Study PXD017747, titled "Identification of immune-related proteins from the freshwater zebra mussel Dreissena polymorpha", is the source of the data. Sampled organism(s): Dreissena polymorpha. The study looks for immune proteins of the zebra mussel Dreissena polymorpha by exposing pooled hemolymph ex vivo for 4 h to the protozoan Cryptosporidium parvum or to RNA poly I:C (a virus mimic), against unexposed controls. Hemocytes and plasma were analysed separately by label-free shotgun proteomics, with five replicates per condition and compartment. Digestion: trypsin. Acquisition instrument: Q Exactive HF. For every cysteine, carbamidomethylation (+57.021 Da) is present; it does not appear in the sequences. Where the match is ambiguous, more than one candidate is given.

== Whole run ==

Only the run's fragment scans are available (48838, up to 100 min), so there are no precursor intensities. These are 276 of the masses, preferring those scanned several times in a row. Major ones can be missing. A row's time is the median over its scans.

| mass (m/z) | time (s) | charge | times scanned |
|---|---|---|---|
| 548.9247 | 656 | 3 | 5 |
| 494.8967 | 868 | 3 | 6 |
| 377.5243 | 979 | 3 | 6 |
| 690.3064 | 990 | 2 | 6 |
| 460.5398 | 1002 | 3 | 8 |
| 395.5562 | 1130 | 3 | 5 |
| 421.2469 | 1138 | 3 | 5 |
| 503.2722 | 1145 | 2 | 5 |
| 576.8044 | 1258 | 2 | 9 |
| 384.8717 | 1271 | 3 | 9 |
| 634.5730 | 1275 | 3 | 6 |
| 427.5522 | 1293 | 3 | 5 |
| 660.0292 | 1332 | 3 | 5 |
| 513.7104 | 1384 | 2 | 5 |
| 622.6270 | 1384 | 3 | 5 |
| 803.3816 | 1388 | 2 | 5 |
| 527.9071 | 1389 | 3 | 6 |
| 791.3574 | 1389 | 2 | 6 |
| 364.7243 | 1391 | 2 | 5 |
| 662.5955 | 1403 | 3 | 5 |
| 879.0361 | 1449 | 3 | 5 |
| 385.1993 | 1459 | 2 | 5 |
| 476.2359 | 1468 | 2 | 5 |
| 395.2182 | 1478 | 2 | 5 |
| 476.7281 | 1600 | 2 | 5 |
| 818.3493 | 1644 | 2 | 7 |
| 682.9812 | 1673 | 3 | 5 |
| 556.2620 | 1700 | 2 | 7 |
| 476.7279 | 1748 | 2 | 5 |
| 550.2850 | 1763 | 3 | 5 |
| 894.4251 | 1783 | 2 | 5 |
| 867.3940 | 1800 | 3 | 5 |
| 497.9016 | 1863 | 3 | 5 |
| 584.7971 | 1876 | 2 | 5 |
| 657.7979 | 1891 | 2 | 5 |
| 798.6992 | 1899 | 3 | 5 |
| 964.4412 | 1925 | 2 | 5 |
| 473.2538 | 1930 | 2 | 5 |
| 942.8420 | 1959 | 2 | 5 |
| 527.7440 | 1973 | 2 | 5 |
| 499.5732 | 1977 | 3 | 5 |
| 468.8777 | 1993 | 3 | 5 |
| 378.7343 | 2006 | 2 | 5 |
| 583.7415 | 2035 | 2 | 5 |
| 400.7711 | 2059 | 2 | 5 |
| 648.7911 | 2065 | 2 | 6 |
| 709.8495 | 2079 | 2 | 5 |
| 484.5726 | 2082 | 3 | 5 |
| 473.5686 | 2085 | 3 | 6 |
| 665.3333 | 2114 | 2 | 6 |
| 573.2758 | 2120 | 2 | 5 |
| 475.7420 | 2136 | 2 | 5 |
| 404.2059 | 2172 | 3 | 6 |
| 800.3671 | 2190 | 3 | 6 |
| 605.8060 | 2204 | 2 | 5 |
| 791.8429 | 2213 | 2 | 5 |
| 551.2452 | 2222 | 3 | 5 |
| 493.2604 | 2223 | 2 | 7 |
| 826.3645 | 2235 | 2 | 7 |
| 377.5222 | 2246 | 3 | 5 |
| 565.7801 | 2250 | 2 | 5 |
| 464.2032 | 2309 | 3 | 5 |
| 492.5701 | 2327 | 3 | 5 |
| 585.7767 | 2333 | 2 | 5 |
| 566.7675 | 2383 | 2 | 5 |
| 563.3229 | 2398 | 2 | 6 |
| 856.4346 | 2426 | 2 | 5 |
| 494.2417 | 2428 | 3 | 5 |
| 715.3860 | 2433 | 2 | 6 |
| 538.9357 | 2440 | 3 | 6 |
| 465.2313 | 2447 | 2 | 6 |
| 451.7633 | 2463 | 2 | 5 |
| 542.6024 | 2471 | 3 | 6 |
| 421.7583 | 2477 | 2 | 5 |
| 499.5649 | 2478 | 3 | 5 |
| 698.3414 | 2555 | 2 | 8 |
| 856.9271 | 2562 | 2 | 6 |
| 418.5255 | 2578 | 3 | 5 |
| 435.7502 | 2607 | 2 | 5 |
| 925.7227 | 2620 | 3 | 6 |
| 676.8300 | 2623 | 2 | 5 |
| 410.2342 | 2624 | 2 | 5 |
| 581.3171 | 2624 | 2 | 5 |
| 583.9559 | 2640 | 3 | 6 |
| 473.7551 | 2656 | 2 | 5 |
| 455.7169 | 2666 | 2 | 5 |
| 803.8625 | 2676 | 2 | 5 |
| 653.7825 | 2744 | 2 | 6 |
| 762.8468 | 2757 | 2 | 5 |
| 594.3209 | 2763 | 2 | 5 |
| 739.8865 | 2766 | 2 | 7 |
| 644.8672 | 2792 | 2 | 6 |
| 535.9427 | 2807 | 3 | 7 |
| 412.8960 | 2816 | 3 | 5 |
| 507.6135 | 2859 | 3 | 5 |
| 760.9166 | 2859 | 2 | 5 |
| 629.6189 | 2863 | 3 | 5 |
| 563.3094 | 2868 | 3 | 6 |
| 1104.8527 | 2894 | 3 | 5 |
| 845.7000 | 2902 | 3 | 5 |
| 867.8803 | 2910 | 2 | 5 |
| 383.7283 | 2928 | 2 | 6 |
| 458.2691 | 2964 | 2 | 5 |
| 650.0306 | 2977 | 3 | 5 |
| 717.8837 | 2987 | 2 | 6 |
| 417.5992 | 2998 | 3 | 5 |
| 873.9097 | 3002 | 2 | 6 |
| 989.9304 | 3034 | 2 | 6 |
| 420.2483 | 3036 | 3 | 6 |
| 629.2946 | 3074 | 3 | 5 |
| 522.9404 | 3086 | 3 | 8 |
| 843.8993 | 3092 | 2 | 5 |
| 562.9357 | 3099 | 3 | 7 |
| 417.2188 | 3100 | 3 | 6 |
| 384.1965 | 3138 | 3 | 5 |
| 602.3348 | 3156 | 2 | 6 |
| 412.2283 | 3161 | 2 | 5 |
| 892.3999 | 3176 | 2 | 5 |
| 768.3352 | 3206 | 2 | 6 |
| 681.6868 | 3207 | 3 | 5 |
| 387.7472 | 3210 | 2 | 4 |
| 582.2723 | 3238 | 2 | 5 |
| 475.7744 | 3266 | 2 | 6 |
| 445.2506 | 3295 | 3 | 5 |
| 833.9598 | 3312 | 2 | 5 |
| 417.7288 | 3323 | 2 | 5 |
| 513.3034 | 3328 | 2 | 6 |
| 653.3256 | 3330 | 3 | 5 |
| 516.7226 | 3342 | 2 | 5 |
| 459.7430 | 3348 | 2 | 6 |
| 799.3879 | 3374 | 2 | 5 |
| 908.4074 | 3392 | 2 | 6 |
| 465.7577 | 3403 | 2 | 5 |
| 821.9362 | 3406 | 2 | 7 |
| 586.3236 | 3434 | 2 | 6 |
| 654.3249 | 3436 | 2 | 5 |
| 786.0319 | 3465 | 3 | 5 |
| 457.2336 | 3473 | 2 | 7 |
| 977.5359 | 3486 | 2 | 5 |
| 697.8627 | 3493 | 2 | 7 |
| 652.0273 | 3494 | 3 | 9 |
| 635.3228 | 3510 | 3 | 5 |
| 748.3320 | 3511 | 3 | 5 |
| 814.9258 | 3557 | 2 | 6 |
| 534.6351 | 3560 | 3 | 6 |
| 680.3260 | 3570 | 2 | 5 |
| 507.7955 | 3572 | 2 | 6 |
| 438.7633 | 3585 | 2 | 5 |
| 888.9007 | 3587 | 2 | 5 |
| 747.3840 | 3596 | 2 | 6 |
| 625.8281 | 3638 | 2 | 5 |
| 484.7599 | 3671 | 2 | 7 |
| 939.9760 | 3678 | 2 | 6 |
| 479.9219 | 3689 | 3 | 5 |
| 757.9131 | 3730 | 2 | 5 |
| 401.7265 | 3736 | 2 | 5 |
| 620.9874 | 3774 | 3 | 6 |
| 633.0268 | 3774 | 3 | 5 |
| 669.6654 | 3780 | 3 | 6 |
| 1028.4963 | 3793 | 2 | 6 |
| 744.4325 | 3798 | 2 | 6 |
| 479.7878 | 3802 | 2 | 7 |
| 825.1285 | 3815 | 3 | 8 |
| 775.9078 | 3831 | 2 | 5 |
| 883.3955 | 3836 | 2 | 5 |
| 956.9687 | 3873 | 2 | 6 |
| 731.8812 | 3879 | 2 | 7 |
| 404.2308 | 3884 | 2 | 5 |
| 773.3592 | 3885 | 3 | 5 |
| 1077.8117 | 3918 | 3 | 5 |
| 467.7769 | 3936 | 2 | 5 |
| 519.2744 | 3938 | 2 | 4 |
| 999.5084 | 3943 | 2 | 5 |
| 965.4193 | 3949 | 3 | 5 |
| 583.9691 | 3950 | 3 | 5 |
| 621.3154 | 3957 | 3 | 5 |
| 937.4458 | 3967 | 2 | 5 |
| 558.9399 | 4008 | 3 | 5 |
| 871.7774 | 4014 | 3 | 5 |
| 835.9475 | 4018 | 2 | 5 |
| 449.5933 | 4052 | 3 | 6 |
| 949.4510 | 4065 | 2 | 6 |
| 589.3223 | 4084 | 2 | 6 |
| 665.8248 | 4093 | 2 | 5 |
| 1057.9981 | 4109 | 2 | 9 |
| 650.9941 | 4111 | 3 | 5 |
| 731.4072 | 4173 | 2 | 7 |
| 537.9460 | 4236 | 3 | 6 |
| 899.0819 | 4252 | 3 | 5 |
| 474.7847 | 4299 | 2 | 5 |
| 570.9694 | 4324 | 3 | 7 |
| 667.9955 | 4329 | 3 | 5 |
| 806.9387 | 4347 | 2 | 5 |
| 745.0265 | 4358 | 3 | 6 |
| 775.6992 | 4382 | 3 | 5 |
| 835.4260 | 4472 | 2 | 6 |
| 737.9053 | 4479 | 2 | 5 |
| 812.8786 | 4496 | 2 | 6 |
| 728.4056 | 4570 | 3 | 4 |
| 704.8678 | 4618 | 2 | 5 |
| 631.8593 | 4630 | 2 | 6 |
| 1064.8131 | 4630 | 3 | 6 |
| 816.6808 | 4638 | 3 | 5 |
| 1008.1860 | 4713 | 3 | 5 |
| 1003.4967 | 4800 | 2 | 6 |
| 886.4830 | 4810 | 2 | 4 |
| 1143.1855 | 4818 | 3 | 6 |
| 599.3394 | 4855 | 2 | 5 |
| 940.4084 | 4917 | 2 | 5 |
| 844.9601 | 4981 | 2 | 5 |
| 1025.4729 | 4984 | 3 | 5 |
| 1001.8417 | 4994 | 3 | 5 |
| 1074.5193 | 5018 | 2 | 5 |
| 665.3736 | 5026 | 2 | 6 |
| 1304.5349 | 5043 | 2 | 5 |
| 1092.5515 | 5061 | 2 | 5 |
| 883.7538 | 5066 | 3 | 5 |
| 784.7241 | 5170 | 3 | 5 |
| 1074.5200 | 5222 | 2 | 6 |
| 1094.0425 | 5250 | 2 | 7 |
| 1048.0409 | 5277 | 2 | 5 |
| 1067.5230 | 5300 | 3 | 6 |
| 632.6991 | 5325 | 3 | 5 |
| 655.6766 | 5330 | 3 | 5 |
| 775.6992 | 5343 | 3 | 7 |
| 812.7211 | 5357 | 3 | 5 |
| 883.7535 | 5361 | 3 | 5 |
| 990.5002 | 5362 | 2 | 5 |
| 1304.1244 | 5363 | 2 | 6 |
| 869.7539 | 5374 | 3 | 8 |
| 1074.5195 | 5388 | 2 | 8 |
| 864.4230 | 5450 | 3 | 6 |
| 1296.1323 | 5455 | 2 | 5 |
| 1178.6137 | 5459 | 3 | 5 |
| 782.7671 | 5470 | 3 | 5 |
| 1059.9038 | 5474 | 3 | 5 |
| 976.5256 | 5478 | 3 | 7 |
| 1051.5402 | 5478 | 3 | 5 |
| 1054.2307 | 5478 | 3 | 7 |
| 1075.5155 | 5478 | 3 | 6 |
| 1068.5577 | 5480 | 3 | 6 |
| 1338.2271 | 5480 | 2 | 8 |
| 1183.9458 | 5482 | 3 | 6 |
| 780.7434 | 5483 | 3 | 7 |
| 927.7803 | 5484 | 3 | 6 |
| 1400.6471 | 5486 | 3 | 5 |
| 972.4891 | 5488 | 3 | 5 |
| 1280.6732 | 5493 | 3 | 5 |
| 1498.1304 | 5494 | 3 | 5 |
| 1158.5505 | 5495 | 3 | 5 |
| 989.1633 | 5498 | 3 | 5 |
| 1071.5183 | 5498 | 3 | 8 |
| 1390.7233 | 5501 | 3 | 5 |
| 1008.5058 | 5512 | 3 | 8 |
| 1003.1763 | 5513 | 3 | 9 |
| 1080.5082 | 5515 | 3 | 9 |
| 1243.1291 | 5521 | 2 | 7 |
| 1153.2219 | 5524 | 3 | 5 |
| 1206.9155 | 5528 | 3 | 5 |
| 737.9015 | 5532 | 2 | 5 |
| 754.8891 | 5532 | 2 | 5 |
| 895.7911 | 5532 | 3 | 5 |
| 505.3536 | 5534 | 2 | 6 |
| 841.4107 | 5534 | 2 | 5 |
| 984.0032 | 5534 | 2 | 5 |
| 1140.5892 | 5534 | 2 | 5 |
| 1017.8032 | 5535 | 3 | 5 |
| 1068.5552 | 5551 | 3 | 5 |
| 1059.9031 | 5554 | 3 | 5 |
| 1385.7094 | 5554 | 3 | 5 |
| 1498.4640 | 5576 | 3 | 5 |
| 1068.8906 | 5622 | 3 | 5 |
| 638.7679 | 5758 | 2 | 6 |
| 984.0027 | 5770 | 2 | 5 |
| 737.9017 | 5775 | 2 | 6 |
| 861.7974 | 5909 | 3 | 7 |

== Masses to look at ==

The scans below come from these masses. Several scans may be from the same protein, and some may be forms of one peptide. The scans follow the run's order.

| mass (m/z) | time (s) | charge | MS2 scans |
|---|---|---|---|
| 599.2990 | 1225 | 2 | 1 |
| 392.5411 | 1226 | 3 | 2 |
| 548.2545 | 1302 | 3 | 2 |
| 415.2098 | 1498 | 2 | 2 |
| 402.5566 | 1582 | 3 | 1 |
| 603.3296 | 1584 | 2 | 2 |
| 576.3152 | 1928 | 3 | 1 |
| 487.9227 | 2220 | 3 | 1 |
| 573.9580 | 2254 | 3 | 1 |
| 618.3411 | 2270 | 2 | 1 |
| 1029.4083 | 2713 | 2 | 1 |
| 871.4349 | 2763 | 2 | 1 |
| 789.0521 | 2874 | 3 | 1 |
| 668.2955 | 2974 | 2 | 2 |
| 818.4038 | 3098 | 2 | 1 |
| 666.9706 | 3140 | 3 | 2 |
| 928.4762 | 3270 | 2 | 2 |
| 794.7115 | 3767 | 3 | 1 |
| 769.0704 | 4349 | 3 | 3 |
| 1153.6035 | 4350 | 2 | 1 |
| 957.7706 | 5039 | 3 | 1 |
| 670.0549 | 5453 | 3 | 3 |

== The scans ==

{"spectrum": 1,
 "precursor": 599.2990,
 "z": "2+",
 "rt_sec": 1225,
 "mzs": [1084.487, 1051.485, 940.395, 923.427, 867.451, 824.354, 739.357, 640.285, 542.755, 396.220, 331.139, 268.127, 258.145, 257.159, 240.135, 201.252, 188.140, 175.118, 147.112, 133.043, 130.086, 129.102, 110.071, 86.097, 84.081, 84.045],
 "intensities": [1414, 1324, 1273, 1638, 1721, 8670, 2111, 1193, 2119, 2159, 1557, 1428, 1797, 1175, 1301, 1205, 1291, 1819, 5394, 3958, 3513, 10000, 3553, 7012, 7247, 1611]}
Fragment matches:
y1	147.112
y5	640.285
y6	739.357
y7	867.451
y9	1084.487
y9++	542.755
b3	331.139
b7	824.354
b8	923.427
b9	1051.485
y1-H2O	129.102
y1-NH3	130.086
y2-H2O	257.159
y2-NH3	258.145
imm(Q-NH3)	84.045
imm(K-NH3)	84.081
imm(L/I)	86.097
imm(C(cam))	133.043
Matches:
  LGCKVEDVQK and a sodium ion in place of a proton (+21.982 Da), position not fixed by the fragments [90%]

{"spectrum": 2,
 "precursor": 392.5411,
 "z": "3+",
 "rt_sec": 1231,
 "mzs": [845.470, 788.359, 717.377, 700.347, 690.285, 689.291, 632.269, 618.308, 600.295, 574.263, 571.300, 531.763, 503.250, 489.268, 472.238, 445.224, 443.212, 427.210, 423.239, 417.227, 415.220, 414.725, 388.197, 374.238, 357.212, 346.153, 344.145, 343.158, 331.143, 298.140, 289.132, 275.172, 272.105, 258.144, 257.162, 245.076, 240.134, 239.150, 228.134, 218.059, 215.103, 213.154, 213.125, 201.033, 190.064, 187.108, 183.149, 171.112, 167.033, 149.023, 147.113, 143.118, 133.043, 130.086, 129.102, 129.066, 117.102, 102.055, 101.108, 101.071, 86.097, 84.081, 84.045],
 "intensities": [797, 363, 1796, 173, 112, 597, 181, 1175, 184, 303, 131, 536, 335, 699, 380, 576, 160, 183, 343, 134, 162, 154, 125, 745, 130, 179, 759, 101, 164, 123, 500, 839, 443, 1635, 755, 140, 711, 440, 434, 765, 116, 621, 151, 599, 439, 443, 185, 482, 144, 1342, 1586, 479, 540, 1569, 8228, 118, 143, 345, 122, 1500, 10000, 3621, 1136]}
Relative to scan 1, the neutral mass is about 21.98 Da lighter. Recurring here: scan 1's b3 and y1. Shifted by that mass, divided by the ion's charge: scan 1's y5 to 618.308, y6 to 717.377, y7 to 845.470, y9++ to 531.763.
Fragment matches:
y1	147.113
y2	275.172
y3	374.238
y4	489.268
y5	618.308
y6	717.377
y7	845.470
y7++	423.239
y8++	503.250
y9++	531.763
b2	171.112
b3	331.143
y1-H2O	129.102
y1-NH3	130.086
y2-H2O	257.162
y2-NH3	258.144
y3-NH3	357.212
y4-NH3	472.238
y5-H2O	600.295
y6-NH3	700.347
y7-NH3++	414.725
a2	143.118
int(DV-CO)	187.108
int(GC-CO)	190.064
int(DV)	215.103
int(GC)	218.059
int(VQ)	228.134
int(ED)	245.076
int(CK)	289.132
int(DVQ)	343.158
int(VED)	344.145
int(GCK)	346.153
int(VEDV)	443.212
int(GCKV)	445.224
imm(E-H2O)	84.045
imm(K-NH3)	84.081
imm(L/I)	86.097
imm(Q)	101.071
imm(K)	101.108
imm(E)	102.055
imm(C(cam))	133.043
Matches:
  LGCKVEDVQK [99%]

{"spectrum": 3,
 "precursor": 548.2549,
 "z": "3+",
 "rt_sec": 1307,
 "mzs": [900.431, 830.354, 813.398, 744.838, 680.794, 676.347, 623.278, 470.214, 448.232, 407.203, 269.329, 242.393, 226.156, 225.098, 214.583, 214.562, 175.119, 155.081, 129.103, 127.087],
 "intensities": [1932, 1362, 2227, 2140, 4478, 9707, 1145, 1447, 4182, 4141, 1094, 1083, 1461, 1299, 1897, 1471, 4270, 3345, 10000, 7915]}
Fragment matches:
y1	175.119
y3	448.232
y5	676.347
y6	813.398
y6++	407.203
y7	900.431
y10++	623.278
y11++	680.794
y12++	744.838
b2	155.081
b8	830.354
a2	127.087
int(SH)	225.098
int(PK)	226.156
Matches:
  GPKDDETSHEVLCR [99%]

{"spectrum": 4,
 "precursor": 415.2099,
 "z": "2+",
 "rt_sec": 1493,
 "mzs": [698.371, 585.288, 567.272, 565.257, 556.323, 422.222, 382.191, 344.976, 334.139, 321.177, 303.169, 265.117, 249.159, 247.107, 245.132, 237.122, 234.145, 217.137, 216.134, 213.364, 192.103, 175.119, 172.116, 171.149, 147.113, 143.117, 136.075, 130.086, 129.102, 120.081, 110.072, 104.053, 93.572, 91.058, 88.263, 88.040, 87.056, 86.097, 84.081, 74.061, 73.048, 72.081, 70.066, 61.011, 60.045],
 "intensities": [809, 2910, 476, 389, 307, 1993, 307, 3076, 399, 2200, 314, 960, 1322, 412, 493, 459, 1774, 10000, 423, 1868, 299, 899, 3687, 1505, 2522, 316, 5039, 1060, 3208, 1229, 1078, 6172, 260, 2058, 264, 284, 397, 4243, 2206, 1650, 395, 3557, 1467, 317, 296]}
Fragment matches:
y1	147.113
y2	234.145
y3	321.177
y4	422.222
y5	585.288
y6	698.371
b2	245.132
y1-H2O	129.102
y1-NH3	130.086
y2-H2O	216.134
y3-H2O	303.169
y5-H2O	567.272
a2	217.137
int(YT-CO)	237.122
int(YT-H2O)	247.107
int(YT)	265.117
imm(S)	60.045
imm(T)	74.061
imm(K-NH3)	84.081
imm(L/I)	86.097
imm(M)	104.053
imm(Y)	136.075
Matches:
  MLYTSSK [99%]

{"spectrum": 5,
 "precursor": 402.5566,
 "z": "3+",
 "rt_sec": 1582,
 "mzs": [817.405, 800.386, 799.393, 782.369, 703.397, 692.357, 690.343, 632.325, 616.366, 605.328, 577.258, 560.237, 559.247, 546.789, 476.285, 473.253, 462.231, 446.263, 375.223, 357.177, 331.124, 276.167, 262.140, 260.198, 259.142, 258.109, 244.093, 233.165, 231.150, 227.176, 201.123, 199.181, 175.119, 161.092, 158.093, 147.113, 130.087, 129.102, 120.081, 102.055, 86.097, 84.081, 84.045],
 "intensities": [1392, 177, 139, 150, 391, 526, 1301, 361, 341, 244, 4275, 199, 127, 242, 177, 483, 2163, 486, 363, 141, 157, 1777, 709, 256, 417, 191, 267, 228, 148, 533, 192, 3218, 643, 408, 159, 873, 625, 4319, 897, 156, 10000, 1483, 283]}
Fragment matches:
y1	147.113
y2	262.140
y3	375.223
y4	446.263
y6	632.325
y8	817.405
y9++	473.253
y10++	546.789
y1-H2O	129.102
y1-NH3	130.087
y8-H2O	799.393
y8-NH3	800.386
a2	233.165
int(GEA)	258.109
imm(E-H2O)	84.045
imm(K-NH3)	84.081
imm(L/I)	86.097
imm(E)	102.055
imm(F)	120.081
Matches:
  IFKGQGEALDK [99%]

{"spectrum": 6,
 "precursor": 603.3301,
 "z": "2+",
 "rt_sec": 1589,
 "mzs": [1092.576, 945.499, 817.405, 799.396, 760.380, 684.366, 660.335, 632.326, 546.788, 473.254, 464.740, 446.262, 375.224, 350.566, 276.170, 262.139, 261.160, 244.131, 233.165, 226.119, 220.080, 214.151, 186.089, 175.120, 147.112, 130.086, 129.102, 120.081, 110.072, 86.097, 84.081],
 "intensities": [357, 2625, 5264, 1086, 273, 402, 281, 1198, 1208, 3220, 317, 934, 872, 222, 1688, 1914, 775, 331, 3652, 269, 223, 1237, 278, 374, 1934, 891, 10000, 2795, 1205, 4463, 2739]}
Same neutral mass as scan 5, at another charge and at about the same time. Shared peaks include that scan's y1, y2, y3, y4, y6, y8, y9++ and y10++.
Fragment matches:
y1	147.112
y2	262.139
y3	375.224
y4	446.262
y6	632.326
y7	760.380
y8	817.405
y9	945.499
y9++	473.254
y10	1092.576
y10++	546.788
b2	261.160
y1-H2O	129.102
y1-NH3	130.086
y2-H2O	244.131
y8-H2O	799.396
y9-NH3++	464.740
a2	233.165
int(GQ)	186.089
int(FK)	276.170
imm(K-NH3)	84.081
imm(L/I)	86.097
imm(F)	120.081
Matches:
  IFKGQGEALDK [99%]

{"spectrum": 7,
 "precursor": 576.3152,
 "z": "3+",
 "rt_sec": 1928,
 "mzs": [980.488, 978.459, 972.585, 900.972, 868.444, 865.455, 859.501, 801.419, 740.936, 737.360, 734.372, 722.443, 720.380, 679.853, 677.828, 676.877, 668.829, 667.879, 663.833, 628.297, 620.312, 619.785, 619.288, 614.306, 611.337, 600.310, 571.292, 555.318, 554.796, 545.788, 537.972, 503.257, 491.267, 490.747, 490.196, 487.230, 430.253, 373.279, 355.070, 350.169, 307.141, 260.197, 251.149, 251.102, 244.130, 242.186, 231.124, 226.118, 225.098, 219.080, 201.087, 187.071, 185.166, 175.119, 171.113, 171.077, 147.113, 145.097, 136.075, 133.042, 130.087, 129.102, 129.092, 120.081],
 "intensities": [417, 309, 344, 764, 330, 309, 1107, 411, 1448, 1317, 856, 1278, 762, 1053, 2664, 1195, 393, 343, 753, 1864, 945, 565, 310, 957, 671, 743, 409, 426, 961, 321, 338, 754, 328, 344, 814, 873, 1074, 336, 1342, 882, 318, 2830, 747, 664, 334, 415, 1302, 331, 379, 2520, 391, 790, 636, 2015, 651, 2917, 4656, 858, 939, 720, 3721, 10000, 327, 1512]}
Fragment matches:
y1	147.113
y2	260.197
y3	373.279
y6	722.443
y7	859.501
y7++	430.253
y8	972.585
y9++	555.318
y11++	676.877
y12++	740.936
y13+++	537.972
b4	490.196
b7	868.444
b8++	503.257
b10++	628.297
b11++	677.828
b12++	734.372
y1-H2O	129.102
y1-NH3	130.087
y2-H2O	242.186
y11-H2O++	667.879
b10-H2O++	619.288
b10-NH3++	619.785
b11-H2O++	668.829
a2	219.080
int(HS)	225.098
int(KD)	244.130
int(SY)	251.102
int(HL)	251.149
int(SYV)	350.169
int(HSYV)	487.230
imm(Y)	136.075
Matches:
  DMKDKHLHSYVILK [99%]

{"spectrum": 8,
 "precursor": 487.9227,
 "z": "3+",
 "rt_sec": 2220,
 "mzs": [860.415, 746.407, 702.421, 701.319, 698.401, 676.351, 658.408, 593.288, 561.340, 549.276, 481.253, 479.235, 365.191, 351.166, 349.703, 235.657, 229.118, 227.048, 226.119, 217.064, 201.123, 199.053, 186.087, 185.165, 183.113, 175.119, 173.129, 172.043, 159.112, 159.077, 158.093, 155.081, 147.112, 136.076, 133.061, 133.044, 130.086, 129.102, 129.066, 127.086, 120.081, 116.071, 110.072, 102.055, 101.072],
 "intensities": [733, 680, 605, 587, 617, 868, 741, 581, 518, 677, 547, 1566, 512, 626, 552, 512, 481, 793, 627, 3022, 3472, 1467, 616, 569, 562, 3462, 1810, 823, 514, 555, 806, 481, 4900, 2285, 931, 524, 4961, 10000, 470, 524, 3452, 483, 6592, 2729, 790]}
Fragment matches: -
Matches: not identified

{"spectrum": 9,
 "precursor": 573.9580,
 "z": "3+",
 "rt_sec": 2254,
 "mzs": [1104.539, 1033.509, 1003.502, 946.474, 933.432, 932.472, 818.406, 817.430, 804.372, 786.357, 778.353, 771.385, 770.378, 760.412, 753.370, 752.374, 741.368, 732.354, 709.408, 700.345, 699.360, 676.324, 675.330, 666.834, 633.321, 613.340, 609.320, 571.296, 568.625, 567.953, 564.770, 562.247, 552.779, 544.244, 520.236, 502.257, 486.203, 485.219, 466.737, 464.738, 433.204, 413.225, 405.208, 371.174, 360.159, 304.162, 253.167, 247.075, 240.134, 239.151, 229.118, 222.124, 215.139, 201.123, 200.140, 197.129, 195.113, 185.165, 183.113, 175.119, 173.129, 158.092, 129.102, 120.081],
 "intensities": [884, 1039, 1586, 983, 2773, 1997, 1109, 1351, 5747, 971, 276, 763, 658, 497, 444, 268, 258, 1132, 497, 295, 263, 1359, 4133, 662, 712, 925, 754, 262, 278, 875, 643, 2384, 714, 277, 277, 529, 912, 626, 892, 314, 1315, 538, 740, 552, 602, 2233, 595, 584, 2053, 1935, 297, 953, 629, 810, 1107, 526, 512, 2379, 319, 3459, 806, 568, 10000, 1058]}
Fragment matches:
y1	175.119
y2	304.162
y3	433.204
y4	562.247
y5	675.330
y6	804.372
y7	932.472
y7++	466.737
y8	1003.502
y8++	502.257
y9++	552.779
y10++	609.320
y11++	666.834
y12++	732.354
y1-NH3	158.092
y6-H2O	786.357
b2-H2O	239.151
b2-NH3	240.134
b3-NH3	371.174
b4-H2O	485.219
b4-NH3	486.203
b7-H2O	770.378
b10-NH3++	571.296
precursor-H2O+++	567.953
int(LT-H2O)	197.129
int(AK)	200.140
int(DL-CO)	201.123
int(LT)	215.139
int(DL)	229.118
int(MD)	247.075
int(MDL)	360.159
Matches:
  QKMDLTAKELEEER [99%]

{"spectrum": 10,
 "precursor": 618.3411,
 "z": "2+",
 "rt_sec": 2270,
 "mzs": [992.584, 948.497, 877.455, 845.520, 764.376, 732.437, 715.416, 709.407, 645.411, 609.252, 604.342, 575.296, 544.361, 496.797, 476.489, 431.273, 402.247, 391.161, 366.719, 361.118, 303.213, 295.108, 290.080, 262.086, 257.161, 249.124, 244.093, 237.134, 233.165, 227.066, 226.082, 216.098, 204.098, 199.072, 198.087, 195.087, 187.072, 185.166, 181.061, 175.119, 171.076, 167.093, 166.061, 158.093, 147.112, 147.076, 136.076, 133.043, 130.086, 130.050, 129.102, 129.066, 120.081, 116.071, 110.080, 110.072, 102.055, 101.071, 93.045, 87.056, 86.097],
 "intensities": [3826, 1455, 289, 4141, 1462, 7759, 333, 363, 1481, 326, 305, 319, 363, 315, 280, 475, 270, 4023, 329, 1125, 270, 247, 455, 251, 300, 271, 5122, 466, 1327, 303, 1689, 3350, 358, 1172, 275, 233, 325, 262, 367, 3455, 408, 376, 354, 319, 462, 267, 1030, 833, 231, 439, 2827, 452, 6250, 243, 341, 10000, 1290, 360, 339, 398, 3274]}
Fragment matches:
y1	175.119
y2	303.213
y3	431.273
y4	544.361
y5	645.411
y6	732.437
y6++	366.719
y7	845.520
y8	992.584
y8++	496.797
b2	244.093
b3	391.161
y1-NH3	158.093
y6-NH3	715.416
b2-H2O	226.082
b2-NH3	227.066
a1	87.056
a2	216.098
int(QK)	257.161
imm(L/I)	86.097
imm(Q)	101.071
imm(E)	102.055
imm(F)	120.081
Matches:
  NEFISTIQKR [99%]

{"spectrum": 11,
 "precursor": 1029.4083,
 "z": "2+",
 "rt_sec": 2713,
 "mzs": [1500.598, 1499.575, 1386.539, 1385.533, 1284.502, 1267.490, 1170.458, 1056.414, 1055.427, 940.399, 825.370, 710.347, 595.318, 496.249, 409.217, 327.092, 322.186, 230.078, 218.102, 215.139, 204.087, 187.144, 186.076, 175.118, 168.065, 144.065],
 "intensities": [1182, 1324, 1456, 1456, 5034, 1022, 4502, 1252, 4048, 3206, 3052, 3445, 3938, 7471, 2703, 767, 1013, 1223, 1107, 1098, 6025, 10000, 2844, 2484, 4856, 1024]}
Fragment matches:
y1	175.118
y2	322.186
y3	409.217
y4	496.249
y5	595.318
y6	710.347
y7	825.370
y8	940.399
y9	1055.427
y10	1170.458
y11	1284.502
y12	1385.533
y13	1499.575
b2	215.139
a2	187.144
int(DN)	230.078
y12 M+1	1386.539
Matches:
  TIDNDNTNDDDDDVSSFR [99%]

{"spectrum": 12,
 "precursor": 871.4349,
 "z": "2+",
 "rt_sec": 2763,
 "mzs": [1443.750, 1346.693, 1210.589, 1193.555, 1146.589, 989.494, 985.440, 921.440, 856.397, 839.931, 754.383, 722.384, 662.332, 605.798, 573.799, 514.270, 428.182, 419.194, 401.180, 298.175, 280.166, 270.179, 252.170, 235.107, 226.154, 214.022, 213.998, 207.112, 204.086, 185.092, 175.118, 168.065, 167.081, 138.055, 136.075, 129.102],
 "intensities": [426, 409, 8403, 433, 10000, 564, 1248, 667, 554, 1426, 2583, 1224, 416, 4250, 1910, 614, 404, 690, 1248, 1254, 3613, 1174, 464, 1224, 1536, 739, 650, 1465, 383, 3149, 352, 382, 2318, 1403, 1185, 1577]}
Fragment matches:
y1	175.118
y7	856.397
y8	985.440
y10	1210.589
y10++	605.798
y11++	662.332
y13++	754.383
b2	235.107
b4	419.194
y8-CH4SO	921.440
y10-CH4SO	1146.589
y10-NH3	1193.555
y10-CH4SO++	573.799
y13-CH4SO	1443.750
y13-CH4SO++	722.384
b4-H2O	401.180
b5-H2O	514.270
a2	207.112
int(PS-H2O)	167.081
int(PS)	185.092
int(PK)	226.154
int(PSI-H2O)	280.166
int(PSI)	298.175
imm(Y)	136.075
Matches:
  YAPSIPKENFTAM[+15.9949]TR [90%]

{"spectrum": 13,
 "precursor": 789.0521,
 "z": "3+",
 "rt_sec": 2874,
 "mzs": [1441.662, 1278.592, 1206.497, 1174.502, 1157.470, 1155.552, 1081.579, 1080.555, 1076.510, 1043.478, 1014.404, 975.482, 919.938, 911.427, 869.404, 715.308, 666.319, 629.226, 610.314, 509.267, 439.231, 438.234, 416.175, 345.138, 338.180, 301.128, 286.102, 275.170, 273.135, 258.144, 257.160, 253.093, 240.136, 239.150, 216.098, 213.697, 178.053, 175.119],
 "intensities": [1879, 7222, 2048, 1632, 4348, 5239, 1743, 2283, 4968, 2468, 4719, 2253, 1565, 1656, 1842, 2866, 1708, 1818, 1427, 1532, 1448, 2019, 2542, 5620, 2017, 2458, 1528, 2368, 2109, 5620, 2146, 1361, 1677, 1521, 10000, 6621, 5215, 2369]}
Fragment matches:
y2	275.170
y3	438.234
y4	509.267
y5	610.314
y9	1080.555
y16++	975.482
b2	216.098
b3	345.138
b4	416.175
b6	666.319
b10	1157.470
y2-H2O	257.160
y2-NH3	258.144
b15-H2O++	869.404
b16-H2O++	919.938
Matches:
  TNEALHDFNDKLQQTTAYQK [99%]

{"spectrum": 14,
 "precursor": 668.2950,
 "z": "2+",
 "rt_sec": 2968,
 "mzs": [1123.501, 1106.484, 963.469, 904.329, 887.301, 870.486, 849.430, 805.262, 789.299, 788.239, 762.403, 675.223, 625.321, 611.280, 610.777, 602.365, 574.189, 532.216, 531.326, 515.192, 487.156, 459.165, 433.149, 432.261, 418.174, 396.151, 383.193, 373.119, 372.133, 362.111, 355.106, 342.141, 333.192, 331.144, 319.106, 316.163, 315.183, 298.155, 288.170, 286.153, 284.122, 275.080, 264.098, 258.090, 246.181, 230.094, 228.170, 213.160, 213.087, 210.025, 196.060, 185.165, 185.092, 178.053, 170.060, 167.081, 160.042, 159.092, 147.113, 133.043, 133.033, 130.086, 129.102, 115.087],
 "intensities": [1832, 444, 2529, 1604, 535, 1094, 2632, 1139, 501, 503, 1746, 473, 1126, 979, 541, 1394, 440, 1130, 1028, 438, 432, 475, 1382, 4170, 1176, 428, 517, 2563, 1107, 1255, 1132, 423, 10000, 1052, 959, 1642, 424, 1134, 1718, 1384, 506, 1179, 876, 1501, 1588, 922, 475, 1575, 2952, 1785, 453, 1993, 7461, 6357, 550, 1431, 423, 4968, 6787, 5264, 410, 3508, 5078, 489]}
Fragment matches:
y1	147.113
y2	333.192
y3	432.261
y4	531.326
y5	602.365
y6	762.403
y7	849.430
y8	963.469
y9	1123.501
y10++	610.777
b2	213.087
b3	373.119
b4	487.156
b5	574.189
b7	805.262
b8	904.329
y1-H2O	129.102
y1-NH3	130.086
y2-H2O	315.183
y2-NH3	316.163
y9-NH3	1106.484
b3-H2O	355.106
b7-NH3	788.239
b8-NH3	887.301
a2	185.092
a4	459.165
int(PC-CO)	230.094
int(PC)	258.090
int(CN)	275.080
int(VW)	286.153
int(SCA)	319.106
int(CAV)	331.144
int(CNS)	362.111
int(PCN)	372.133
int(SCAV)	418.174
int(NSCA)	433.149
imm(C(cam))	133.043
imm(W)	159.092
Matches:
  DPCNSCAVVWK [99%]

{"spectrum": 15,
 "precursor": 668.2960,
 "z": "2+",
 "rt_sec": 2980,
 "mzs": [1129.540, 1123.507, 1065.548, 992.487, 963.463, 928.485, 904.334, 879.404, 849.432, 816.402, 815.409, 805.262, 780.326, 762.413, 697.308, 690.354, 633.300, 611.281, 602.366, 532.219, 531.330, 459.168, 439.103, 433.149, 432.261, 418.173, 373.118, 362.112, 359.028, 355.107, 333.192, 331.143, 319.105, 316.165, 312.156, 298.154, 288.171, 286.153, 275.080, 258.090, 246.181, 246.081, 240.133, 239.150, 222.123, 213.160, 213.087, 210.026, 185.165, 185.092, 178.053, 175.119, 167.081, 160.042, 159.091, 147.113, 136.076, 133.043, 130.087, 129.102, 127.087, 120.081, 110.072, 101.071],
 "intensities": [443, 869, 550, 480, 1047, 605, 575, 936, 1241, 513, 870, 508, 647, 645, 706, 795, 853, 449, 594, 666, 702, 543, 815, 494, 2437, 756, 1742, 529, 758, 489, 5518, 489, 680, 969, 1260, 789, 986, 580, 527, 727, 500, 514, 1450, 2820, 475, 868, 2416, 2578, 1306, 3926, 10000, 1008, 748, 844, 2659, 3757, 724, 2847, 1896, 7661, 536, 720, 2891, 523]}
The same precursor as scan 14 and at about the same time. Recurring here: that scan's b8, y1, y2, y3, y4, y5, y7 and y9.
Fragment matches:
y1	147.113
y2	333.192
y3	432.261
y4	531.330
y5	602.366
y7	849.432
y9	1123.507
b2	213.087
b3	373.118
b7	805.262
b8	904.334
y1-H2O	129.102
y1-NH3	130.087
y2-NH3	316.165
b3-H2O	355.107
a2	185.092
int(SCA)	319.105
int(CAV)	331.143
int(CNS)	362.112
int(SCAV)	418.173
int(NSCA)	433.149
int(PCNS)	459.168
imm(C(cam))	133.043
imm(W)	159.091
Matches:
  DPCNSCAVVWK [99%]

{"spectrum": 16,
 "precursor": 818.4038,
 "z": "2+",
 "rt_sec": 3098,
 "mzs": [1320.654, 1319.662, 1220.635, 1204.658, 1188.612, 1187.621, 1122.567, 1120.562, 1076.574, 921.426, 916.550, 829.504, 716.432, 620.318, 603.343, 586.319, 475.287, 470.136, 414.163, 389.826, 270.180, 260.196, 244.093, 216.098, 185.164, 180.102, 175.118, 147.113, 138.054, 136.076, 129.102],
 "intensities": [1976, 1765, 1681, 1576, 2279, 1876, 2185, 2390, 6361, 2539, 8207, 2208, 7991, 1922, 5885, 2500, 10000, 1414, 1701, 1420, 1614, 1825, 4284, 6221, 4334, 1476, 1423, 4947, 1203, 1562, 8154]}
Fragment matches:
y1	147.113
y2	260.196
y4	475.287
y5	603.343
y6	716.432
y7	829.504
y8	916.550
y9	1076.574
y10	1204.658
y11	1319.662
y1-H2O	129.102
y5-NH3	586.319
y10-NH3	1187.621
b4-H2O	414.163
int(SQ)	216.098
int(QD)	244.093
Matches:
  TSQDQCSLLQSQLK [99%]

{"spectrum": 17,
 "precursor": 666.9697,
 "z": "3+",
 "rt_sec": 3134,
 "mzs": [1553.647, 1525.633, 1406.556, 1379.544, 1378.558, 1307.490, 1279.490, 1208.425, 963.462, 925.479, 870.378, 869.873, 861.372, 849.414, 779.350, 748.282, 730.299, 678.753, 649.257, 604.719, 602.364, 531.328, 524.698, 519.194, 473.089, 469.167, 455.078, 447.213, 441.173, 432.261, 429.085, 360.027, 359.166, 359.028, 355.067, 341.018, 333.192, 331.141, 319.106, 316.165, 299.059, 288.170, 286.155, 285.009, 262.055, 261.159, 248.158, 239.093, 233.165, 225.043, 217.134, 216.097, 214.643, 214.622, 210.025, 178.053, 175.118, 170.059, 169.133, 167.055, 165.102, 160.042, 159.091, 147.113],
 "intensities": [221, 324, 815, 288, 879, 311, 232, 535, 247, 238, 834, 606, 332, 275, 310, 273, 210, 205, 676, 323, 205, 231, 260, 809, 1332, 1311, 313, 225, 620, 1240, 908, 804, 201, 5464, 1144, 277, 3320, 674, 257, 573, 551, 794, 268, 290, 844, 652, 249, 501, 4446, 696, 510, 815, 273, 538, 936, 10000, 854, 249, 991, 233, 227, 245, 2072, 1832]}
Against scan 15, this peptide measures about 663.31 Da heavier. The peaks in common include scan 15's y1, y2, y3, y4 and y5.
Fragment matches:
y1	147.113
y2	333.192
y3	432.261
y4	531.328
y5	602.364
y8	963.462
y14++	869.873
b2	261.159
b6	779.350
y2-NH3	316.165
a2	233.165
int(SCA)	319.106
int(CAV)	331.141
int(SRD)	359.166
int(CSRD)	519.194
imm(W)	159.091
y14++ M+1	870.378
Matches:
  LFCSRDPCNSCAVVWK [99%]

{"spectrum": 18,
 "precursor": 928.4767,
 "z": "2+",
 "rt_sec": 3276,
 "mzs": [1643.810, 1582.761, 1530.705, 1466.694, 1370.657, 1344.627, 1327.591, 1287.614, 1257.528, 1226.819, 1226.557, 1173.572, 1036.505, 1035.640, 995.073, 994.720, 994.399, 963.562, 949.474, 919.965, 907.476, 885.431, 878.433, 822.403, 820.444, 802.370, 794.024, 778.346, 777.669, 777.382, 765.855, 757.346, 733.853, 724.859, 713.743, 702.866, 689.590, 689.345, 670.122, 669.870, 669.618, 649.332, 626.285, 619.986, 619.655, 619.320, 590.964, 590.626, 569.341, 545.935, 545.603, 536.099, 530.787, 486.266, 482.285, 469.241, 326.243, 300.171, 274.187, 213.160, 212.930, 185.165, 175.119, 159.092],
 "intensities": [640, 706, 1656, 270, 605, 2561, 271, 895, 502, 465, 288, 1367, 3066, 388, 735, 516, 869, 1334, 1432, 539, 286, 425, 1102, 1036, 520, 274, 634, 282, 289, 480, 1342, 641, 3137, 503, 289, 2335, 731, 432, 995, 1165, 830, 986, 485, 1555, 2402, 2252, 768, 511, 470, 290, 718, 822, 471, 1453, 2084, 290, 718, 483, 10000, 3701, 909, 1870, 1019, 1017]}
Fragment matches:
y1	175.119
y2	274.187
y4	486.266
y5	649.332
y6	777.382
y7	878.433
y8	949.474
y9	1036.505
y10	1173.572
y11	1287.614
y12	1344.627
y13	1530.705
y13++	765.855
y14	1643.810
y14++	822.403
b2	213.160
b3	326.243
b5	569.341
b7	820.444
b8	907.476
b14	1582.761
y4-NH3	469.241
y12-NH3	1327.591
y13-NH3++	757.346
a2	185.165
precursor-NH3++	919.965
int(IW)	300.171
imm(W)	159.092
Matches:
  VIIWGNHSATQYPDVR [99%]

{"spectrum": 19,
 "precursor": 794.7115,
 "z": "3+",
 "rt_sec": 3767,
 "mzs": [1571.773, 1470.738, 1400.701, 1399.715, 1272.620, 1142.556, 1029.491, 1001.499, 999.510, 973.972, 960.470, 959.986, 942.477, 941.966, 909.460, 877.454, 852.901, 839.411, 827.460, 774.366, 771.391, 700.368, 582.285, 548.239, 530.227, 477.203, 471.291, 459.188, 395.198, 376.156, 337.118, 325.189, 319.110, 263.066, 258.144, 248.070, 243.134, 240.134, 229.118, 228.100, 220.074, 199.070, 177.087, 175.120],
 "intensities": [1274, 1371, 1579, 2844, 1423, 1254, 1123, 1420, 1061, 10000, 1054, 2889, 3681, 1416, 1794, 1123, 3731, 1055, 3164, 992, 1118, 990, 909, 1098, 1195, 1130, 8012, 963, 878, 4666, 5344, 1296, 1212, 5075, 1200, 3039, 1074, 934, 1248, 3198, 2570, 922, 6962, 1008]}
Fragment matches:
y2	177.087
y3	337.118
b2	263.066
b3	376.156
b4	477.203
b5	548.239
b15++	852.901
b16++	909.460
b17++	973.972
y3-H2O	319.110
b2-CH4SO	199.070
b4-H2O	459.188
b5-H2O	530.227
b9-H2O	1029.491
int(CS-CO)	220.074
int(DL)	229.118
int(KE-H2O)	240.134
int(EL)	243.134
int(CS)	248.070
int(KE)	258.144
Matches:
  M[+15.9949]DLTAKELEEERATALEVCSA [90%]

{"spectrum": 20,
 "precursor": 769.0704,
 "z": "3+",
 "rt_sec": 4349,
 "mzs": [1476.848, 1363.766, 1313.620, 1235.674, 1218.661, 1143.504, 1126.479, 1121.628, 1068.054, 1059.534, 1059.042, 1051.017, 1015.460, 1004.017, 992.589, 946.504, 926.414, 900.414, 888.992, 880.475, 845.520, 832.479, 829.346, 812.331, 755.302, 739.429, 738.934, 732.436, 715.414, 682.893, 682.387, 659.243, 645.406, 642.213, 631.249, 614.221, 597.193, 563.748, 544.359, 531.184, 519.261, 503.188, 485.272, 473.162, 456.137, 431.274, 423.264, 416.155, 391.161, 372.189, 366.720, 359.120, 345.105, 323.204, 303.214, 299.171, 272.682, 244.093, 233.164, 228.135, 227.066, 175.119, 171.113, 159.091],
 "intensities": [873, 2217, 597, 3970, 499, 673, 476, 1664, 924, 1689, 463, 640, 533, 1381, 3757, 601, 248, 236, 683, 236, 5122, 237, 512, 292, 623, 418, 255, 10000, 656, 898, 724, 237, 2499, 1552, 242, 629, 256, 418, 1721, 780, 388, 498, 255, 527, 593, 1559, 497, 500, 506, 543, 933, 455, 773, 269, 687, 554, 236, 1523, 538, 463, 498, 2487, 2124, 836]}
Relative to scan 10, the neutral mass is about 1069.52 Da heavier. The peaks in common include scan 10's y2, y3, y4, y5, y6, y6++, y7 and y8. Shifted by that mass: that scan's b2 to 1313.620 (b11 here).
Fragment matches:
y1	175.119
y2	303.214
y3	431.274
y4	544.359
y4++	272.682
y5	645.406
y5++	323.204
y6	732.436
y6++	366.720
y7	845.520
y7++	423.264
y8	992.589
y9	1121.628
y10	1235.674
y11	1363.766
y11++	682.387
y12	1476.848
y12++	738.934
y14++	888.992
y15++	946.504
y16++	1004.017
y17++	1068.054
b2	171.113
b3	299.171
b7	829.346
b11	1313.620
y6-NH3	715.414
y14-NH3++	880.475
y17-H2O++	1059.042
y17-NH3++	1059.534
int(VQ)	228.135
int(QD)	244.093
int(DDN)	345.105
int(QDD)	359.120
int(KNE)	372.189
int(NEF)	391.161
int(DNW)	416.155
int(QDDN)	473.162
int(LKNE)	485.272
int(DDNW)	531.184
imm(W)	159.091
y11++ M+1	682.893
y12++ M+1	739.429
Matches:
  AVQDDNWLKNEFISTIQKR [99%]

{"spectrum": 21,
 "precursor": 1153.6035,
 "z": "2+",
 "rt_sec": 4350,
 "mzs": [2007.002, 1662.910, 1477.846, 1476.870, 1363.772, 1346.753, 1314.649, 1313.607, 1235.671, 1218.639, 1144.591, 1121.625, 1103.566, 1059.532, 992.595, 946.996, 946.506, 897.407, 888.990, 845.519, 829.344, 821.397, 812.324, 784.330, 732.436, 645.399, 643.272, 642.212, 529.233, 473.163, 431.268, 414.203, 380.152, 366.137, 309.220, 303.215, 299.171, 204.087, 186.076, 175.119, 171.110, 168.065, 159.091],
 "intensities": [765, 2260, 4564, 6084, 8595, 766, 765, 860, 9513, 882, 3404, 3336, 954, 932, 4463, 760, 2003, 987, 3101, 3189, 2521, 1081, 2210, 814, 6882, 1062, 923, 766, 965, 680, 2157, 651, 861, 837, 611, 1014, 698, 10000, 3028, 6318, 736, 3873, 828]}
Fragment matches:
y1	175.119
y2	303.215
y3	431.268
y5	645.399
y6	732.436
y7	845.519
y8	992.595
y9	1121.625
y10	1235.671
y11	1363.772
y12	1476.870
y13	1662.910
y14++	888.990
y15++	946.506
y16	2007.002
b2	171.110
b3	299.171
b4	414.203
b5	529.233
b6	643.272
b7	829.344
b11	1313.607
y10-NH3	1218.639
y11-NH3	1346.753
y17-NH3++	1059.532
b7-NH3	812.324
precursor-NH3++	1144.591
int(QDDN)	473.163
imm(W)	159.091
Matches:
  AVQDDNWLKNEFISTIQKR with an M+1 precursor [99%]

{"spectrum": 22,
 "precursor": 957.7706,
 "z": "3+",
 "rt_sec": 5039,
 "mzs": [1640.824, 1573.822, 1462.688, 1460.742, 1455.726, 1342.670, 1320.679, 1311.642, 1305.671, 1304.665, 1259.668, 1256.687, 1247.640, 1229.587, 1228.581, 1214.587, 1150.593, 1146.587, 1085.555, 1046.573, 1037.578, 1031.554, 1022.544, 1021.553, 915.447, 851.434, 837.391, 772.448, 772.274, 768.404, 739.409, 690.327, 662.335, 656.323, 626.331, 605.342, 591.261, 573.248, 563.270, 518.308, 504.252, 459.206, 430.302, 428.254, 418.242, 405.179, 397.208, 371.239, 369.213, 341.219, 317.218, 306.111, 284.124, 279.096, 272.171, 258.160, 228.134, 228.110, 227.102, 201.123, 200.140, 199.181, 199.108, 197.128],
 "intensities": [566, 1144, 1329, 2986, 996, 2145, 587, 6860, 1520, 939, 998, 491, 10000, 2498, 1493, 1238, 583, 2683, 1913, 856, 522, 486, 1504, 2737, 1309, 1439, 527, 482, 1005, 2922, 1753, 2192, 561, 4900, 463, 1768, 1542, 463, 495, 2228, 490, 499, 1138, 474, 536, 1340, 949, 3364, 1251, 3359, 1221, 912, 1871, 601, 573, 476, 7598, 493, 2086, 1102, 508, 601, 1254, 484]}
Fragment matches:
y3	371.239
y4	518.308
y5	605.342
y6	768.404
y7	915.447
y9	1085.555
y10	1214.587
y11	1311.642
y11++	656.323
b5	591.261
b6	690.327
b7	837.391
y10-CH4SO	1150.593
y11-CH4SO	1247.640
b5-H2O	573.248
b6-CH4SO	626.331
a2	258.160
a6	662.335
int(PEG)	284.124
int(SM[+15.9949]A)	306.111
int(PEGL)	397.208
int(VSM[+15.9949]A)	405.179
Matches:
  WVSM[+15.9949]AVFSDGSYDVPEGLM[+15.9949]YSFPVR [90%]
Probably co-isolated: LNIISNLDCVNEVIGIK (2+), giving b2 228.134, y3 317.218, b3 341.219, y4 430.302, y9 1031.554, y10 1146.587, y11 1259.668, y13 1460.742, y14 1573.822

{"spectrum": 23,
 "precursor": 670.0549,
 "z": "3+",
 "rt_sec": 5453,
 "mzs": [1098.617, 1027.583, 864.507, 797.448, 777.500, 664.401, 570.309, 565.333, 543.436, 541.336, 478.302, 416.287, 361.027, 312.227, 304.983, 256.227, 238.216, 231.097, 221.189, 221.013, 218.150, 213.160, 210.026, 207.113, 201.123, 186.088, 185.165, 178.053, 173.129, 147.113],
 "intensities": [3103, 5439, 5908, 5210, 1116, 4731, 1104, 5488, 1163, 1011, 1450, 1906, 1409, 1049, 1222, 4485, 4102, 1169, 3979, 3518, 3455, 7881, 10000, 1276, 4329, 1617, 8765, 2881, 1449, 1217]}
Fragment matches:
y1	147.113
y2	218.150
y4	478.302
y5	565.333
y6	664.401
y9	1027.583
y10	1098.617
b2	213.160
b3	312.227
b6	541.336
b9	797.448
y2-NH3	201.123
a2	185.165
int(GQ)	186.088
Matches:
  VLVTGAAGQIAYSLVSFIAK [99%]

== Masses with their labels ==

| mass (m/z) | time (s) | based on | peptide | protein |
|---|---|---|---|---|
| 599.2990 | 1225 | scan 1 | LGCKVEDVQK plus a sodium ion in place of a proton (+21.982 Da), site not determined | Malate dehydrogenase (A0A9D4KTC6) |
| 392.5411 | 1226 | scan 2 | LGCKVEDVQK | Malate dehydrogenase (A0A9D4KTC6) |
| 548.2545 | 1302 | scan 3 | GPKDDETSHEVLCR | ADF-H domain-containing protein (A0A9D4CIT1) |
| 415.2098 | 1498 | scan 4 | MLYTSSK | ADF-H domain-containing protein (A0A9D4CIT1) |
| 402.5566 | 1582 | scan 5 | IFKGQGEALDK | Malate dehydrogenase (A0A9D4KTC6) |
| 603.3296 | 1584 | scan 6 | IFKGQGEALDK | Malate dehydrogenase (A0A9D4KTC6) |
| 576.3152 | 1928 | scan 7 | DMKDKHLHSYVILK | ADF-H domain-containing protein (A0A9D4CIT1) |
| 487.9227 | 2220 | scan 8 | unknown | - |
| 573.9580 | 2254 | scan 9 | QKMDLTAKELEEER | Malate dehydrogenase (A0A9D4KTC6) |
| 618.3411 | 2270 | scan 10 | NEFISTIQKR | Malate dehydrogenase (A0A9D4KTC6) |
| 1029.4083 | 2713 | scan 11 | TIDNDNTNDDDDDVSSFR | Uncharacterized protein (A0A9D4REE5) |
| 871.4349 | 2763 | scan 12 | YAPSIPKENFTAM[+15.9949]TR | Malate dehydrogenase (A0A9D4KTC6) |
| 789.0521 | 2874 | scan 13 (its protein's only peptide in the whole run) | TNEALHDFNDKLQQTTAYQK | Tumor protein D54 (A0A9D3Z1V7) (rests on one peptide) |
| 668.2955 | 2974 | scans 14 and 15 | DPCNSCAVVWK | Uncharacterized protein (A0A9D4REE5) |
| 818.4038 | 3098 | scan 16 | TSQDQCSLLQSQLK | Uncharacterized protein (A0A9D4QX75) |
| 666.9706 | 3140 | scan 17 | LFCSRDPCNSCAVVWK | Uncharacterized protein (A0A9D4REE5) |
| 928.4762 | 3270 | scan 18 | VIIWGNHSATQYPDVR | Malate dehydrogenase (A0A9D4KTC6) |
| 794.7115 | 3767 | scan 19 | M[+15.9949]DLTAKELEEERATALEVCSA | Malate dehydrogenase (A0A9D4KTC6) |
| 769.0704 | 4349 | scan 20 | AVQDDNWLKNEFISTIQKR | Malate dehydrogenase (A0A9D4KTC6) |
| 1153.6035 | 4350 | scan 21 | AVQDDNWLKNEFISTIQKR with an M+1 precursor | Malate dehydrogenase (A0A9D4KTC6) |
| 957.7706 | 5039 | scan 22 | WVSM[+15.9949]AVFSDGSYDVPEGLM[+15.9949]YSFPVR | Malate dehydrogenase (A0A9D4KTC6) |
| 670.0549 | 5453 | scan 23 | VLVTGAAGQIAYSLVSFIAK | Malate dehydrogenase (A0A9D4KTC6) |

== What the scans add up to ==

- Scans 1, 2, 5, 6, 9, 10, 12, 18, 19, 20, 21, 22 and 23: 10 peptides of Malate dehydrogenase (DPMN_087807, A0A9D4KTC6). These scans cover residues 7-26, 108-118, 143-157, 171-196, 212-230, 266-290 and 311-333 of its 333 residues.
- Scans 3, 4 and 7: 3 peptides of ADF-H domain-containing protein (DPMN_051335, A0A9D4CIT1). These scans cover residues 17-30, 44-57 and 102-108 of its 144 residues.
- Scans 11, 14, 15 and 17: 3 peptides of Uncharacterized protein (DPMN_027466, A0A9D4REE5). These scans cover residues 53-68 and 97-114 of its 181 residues.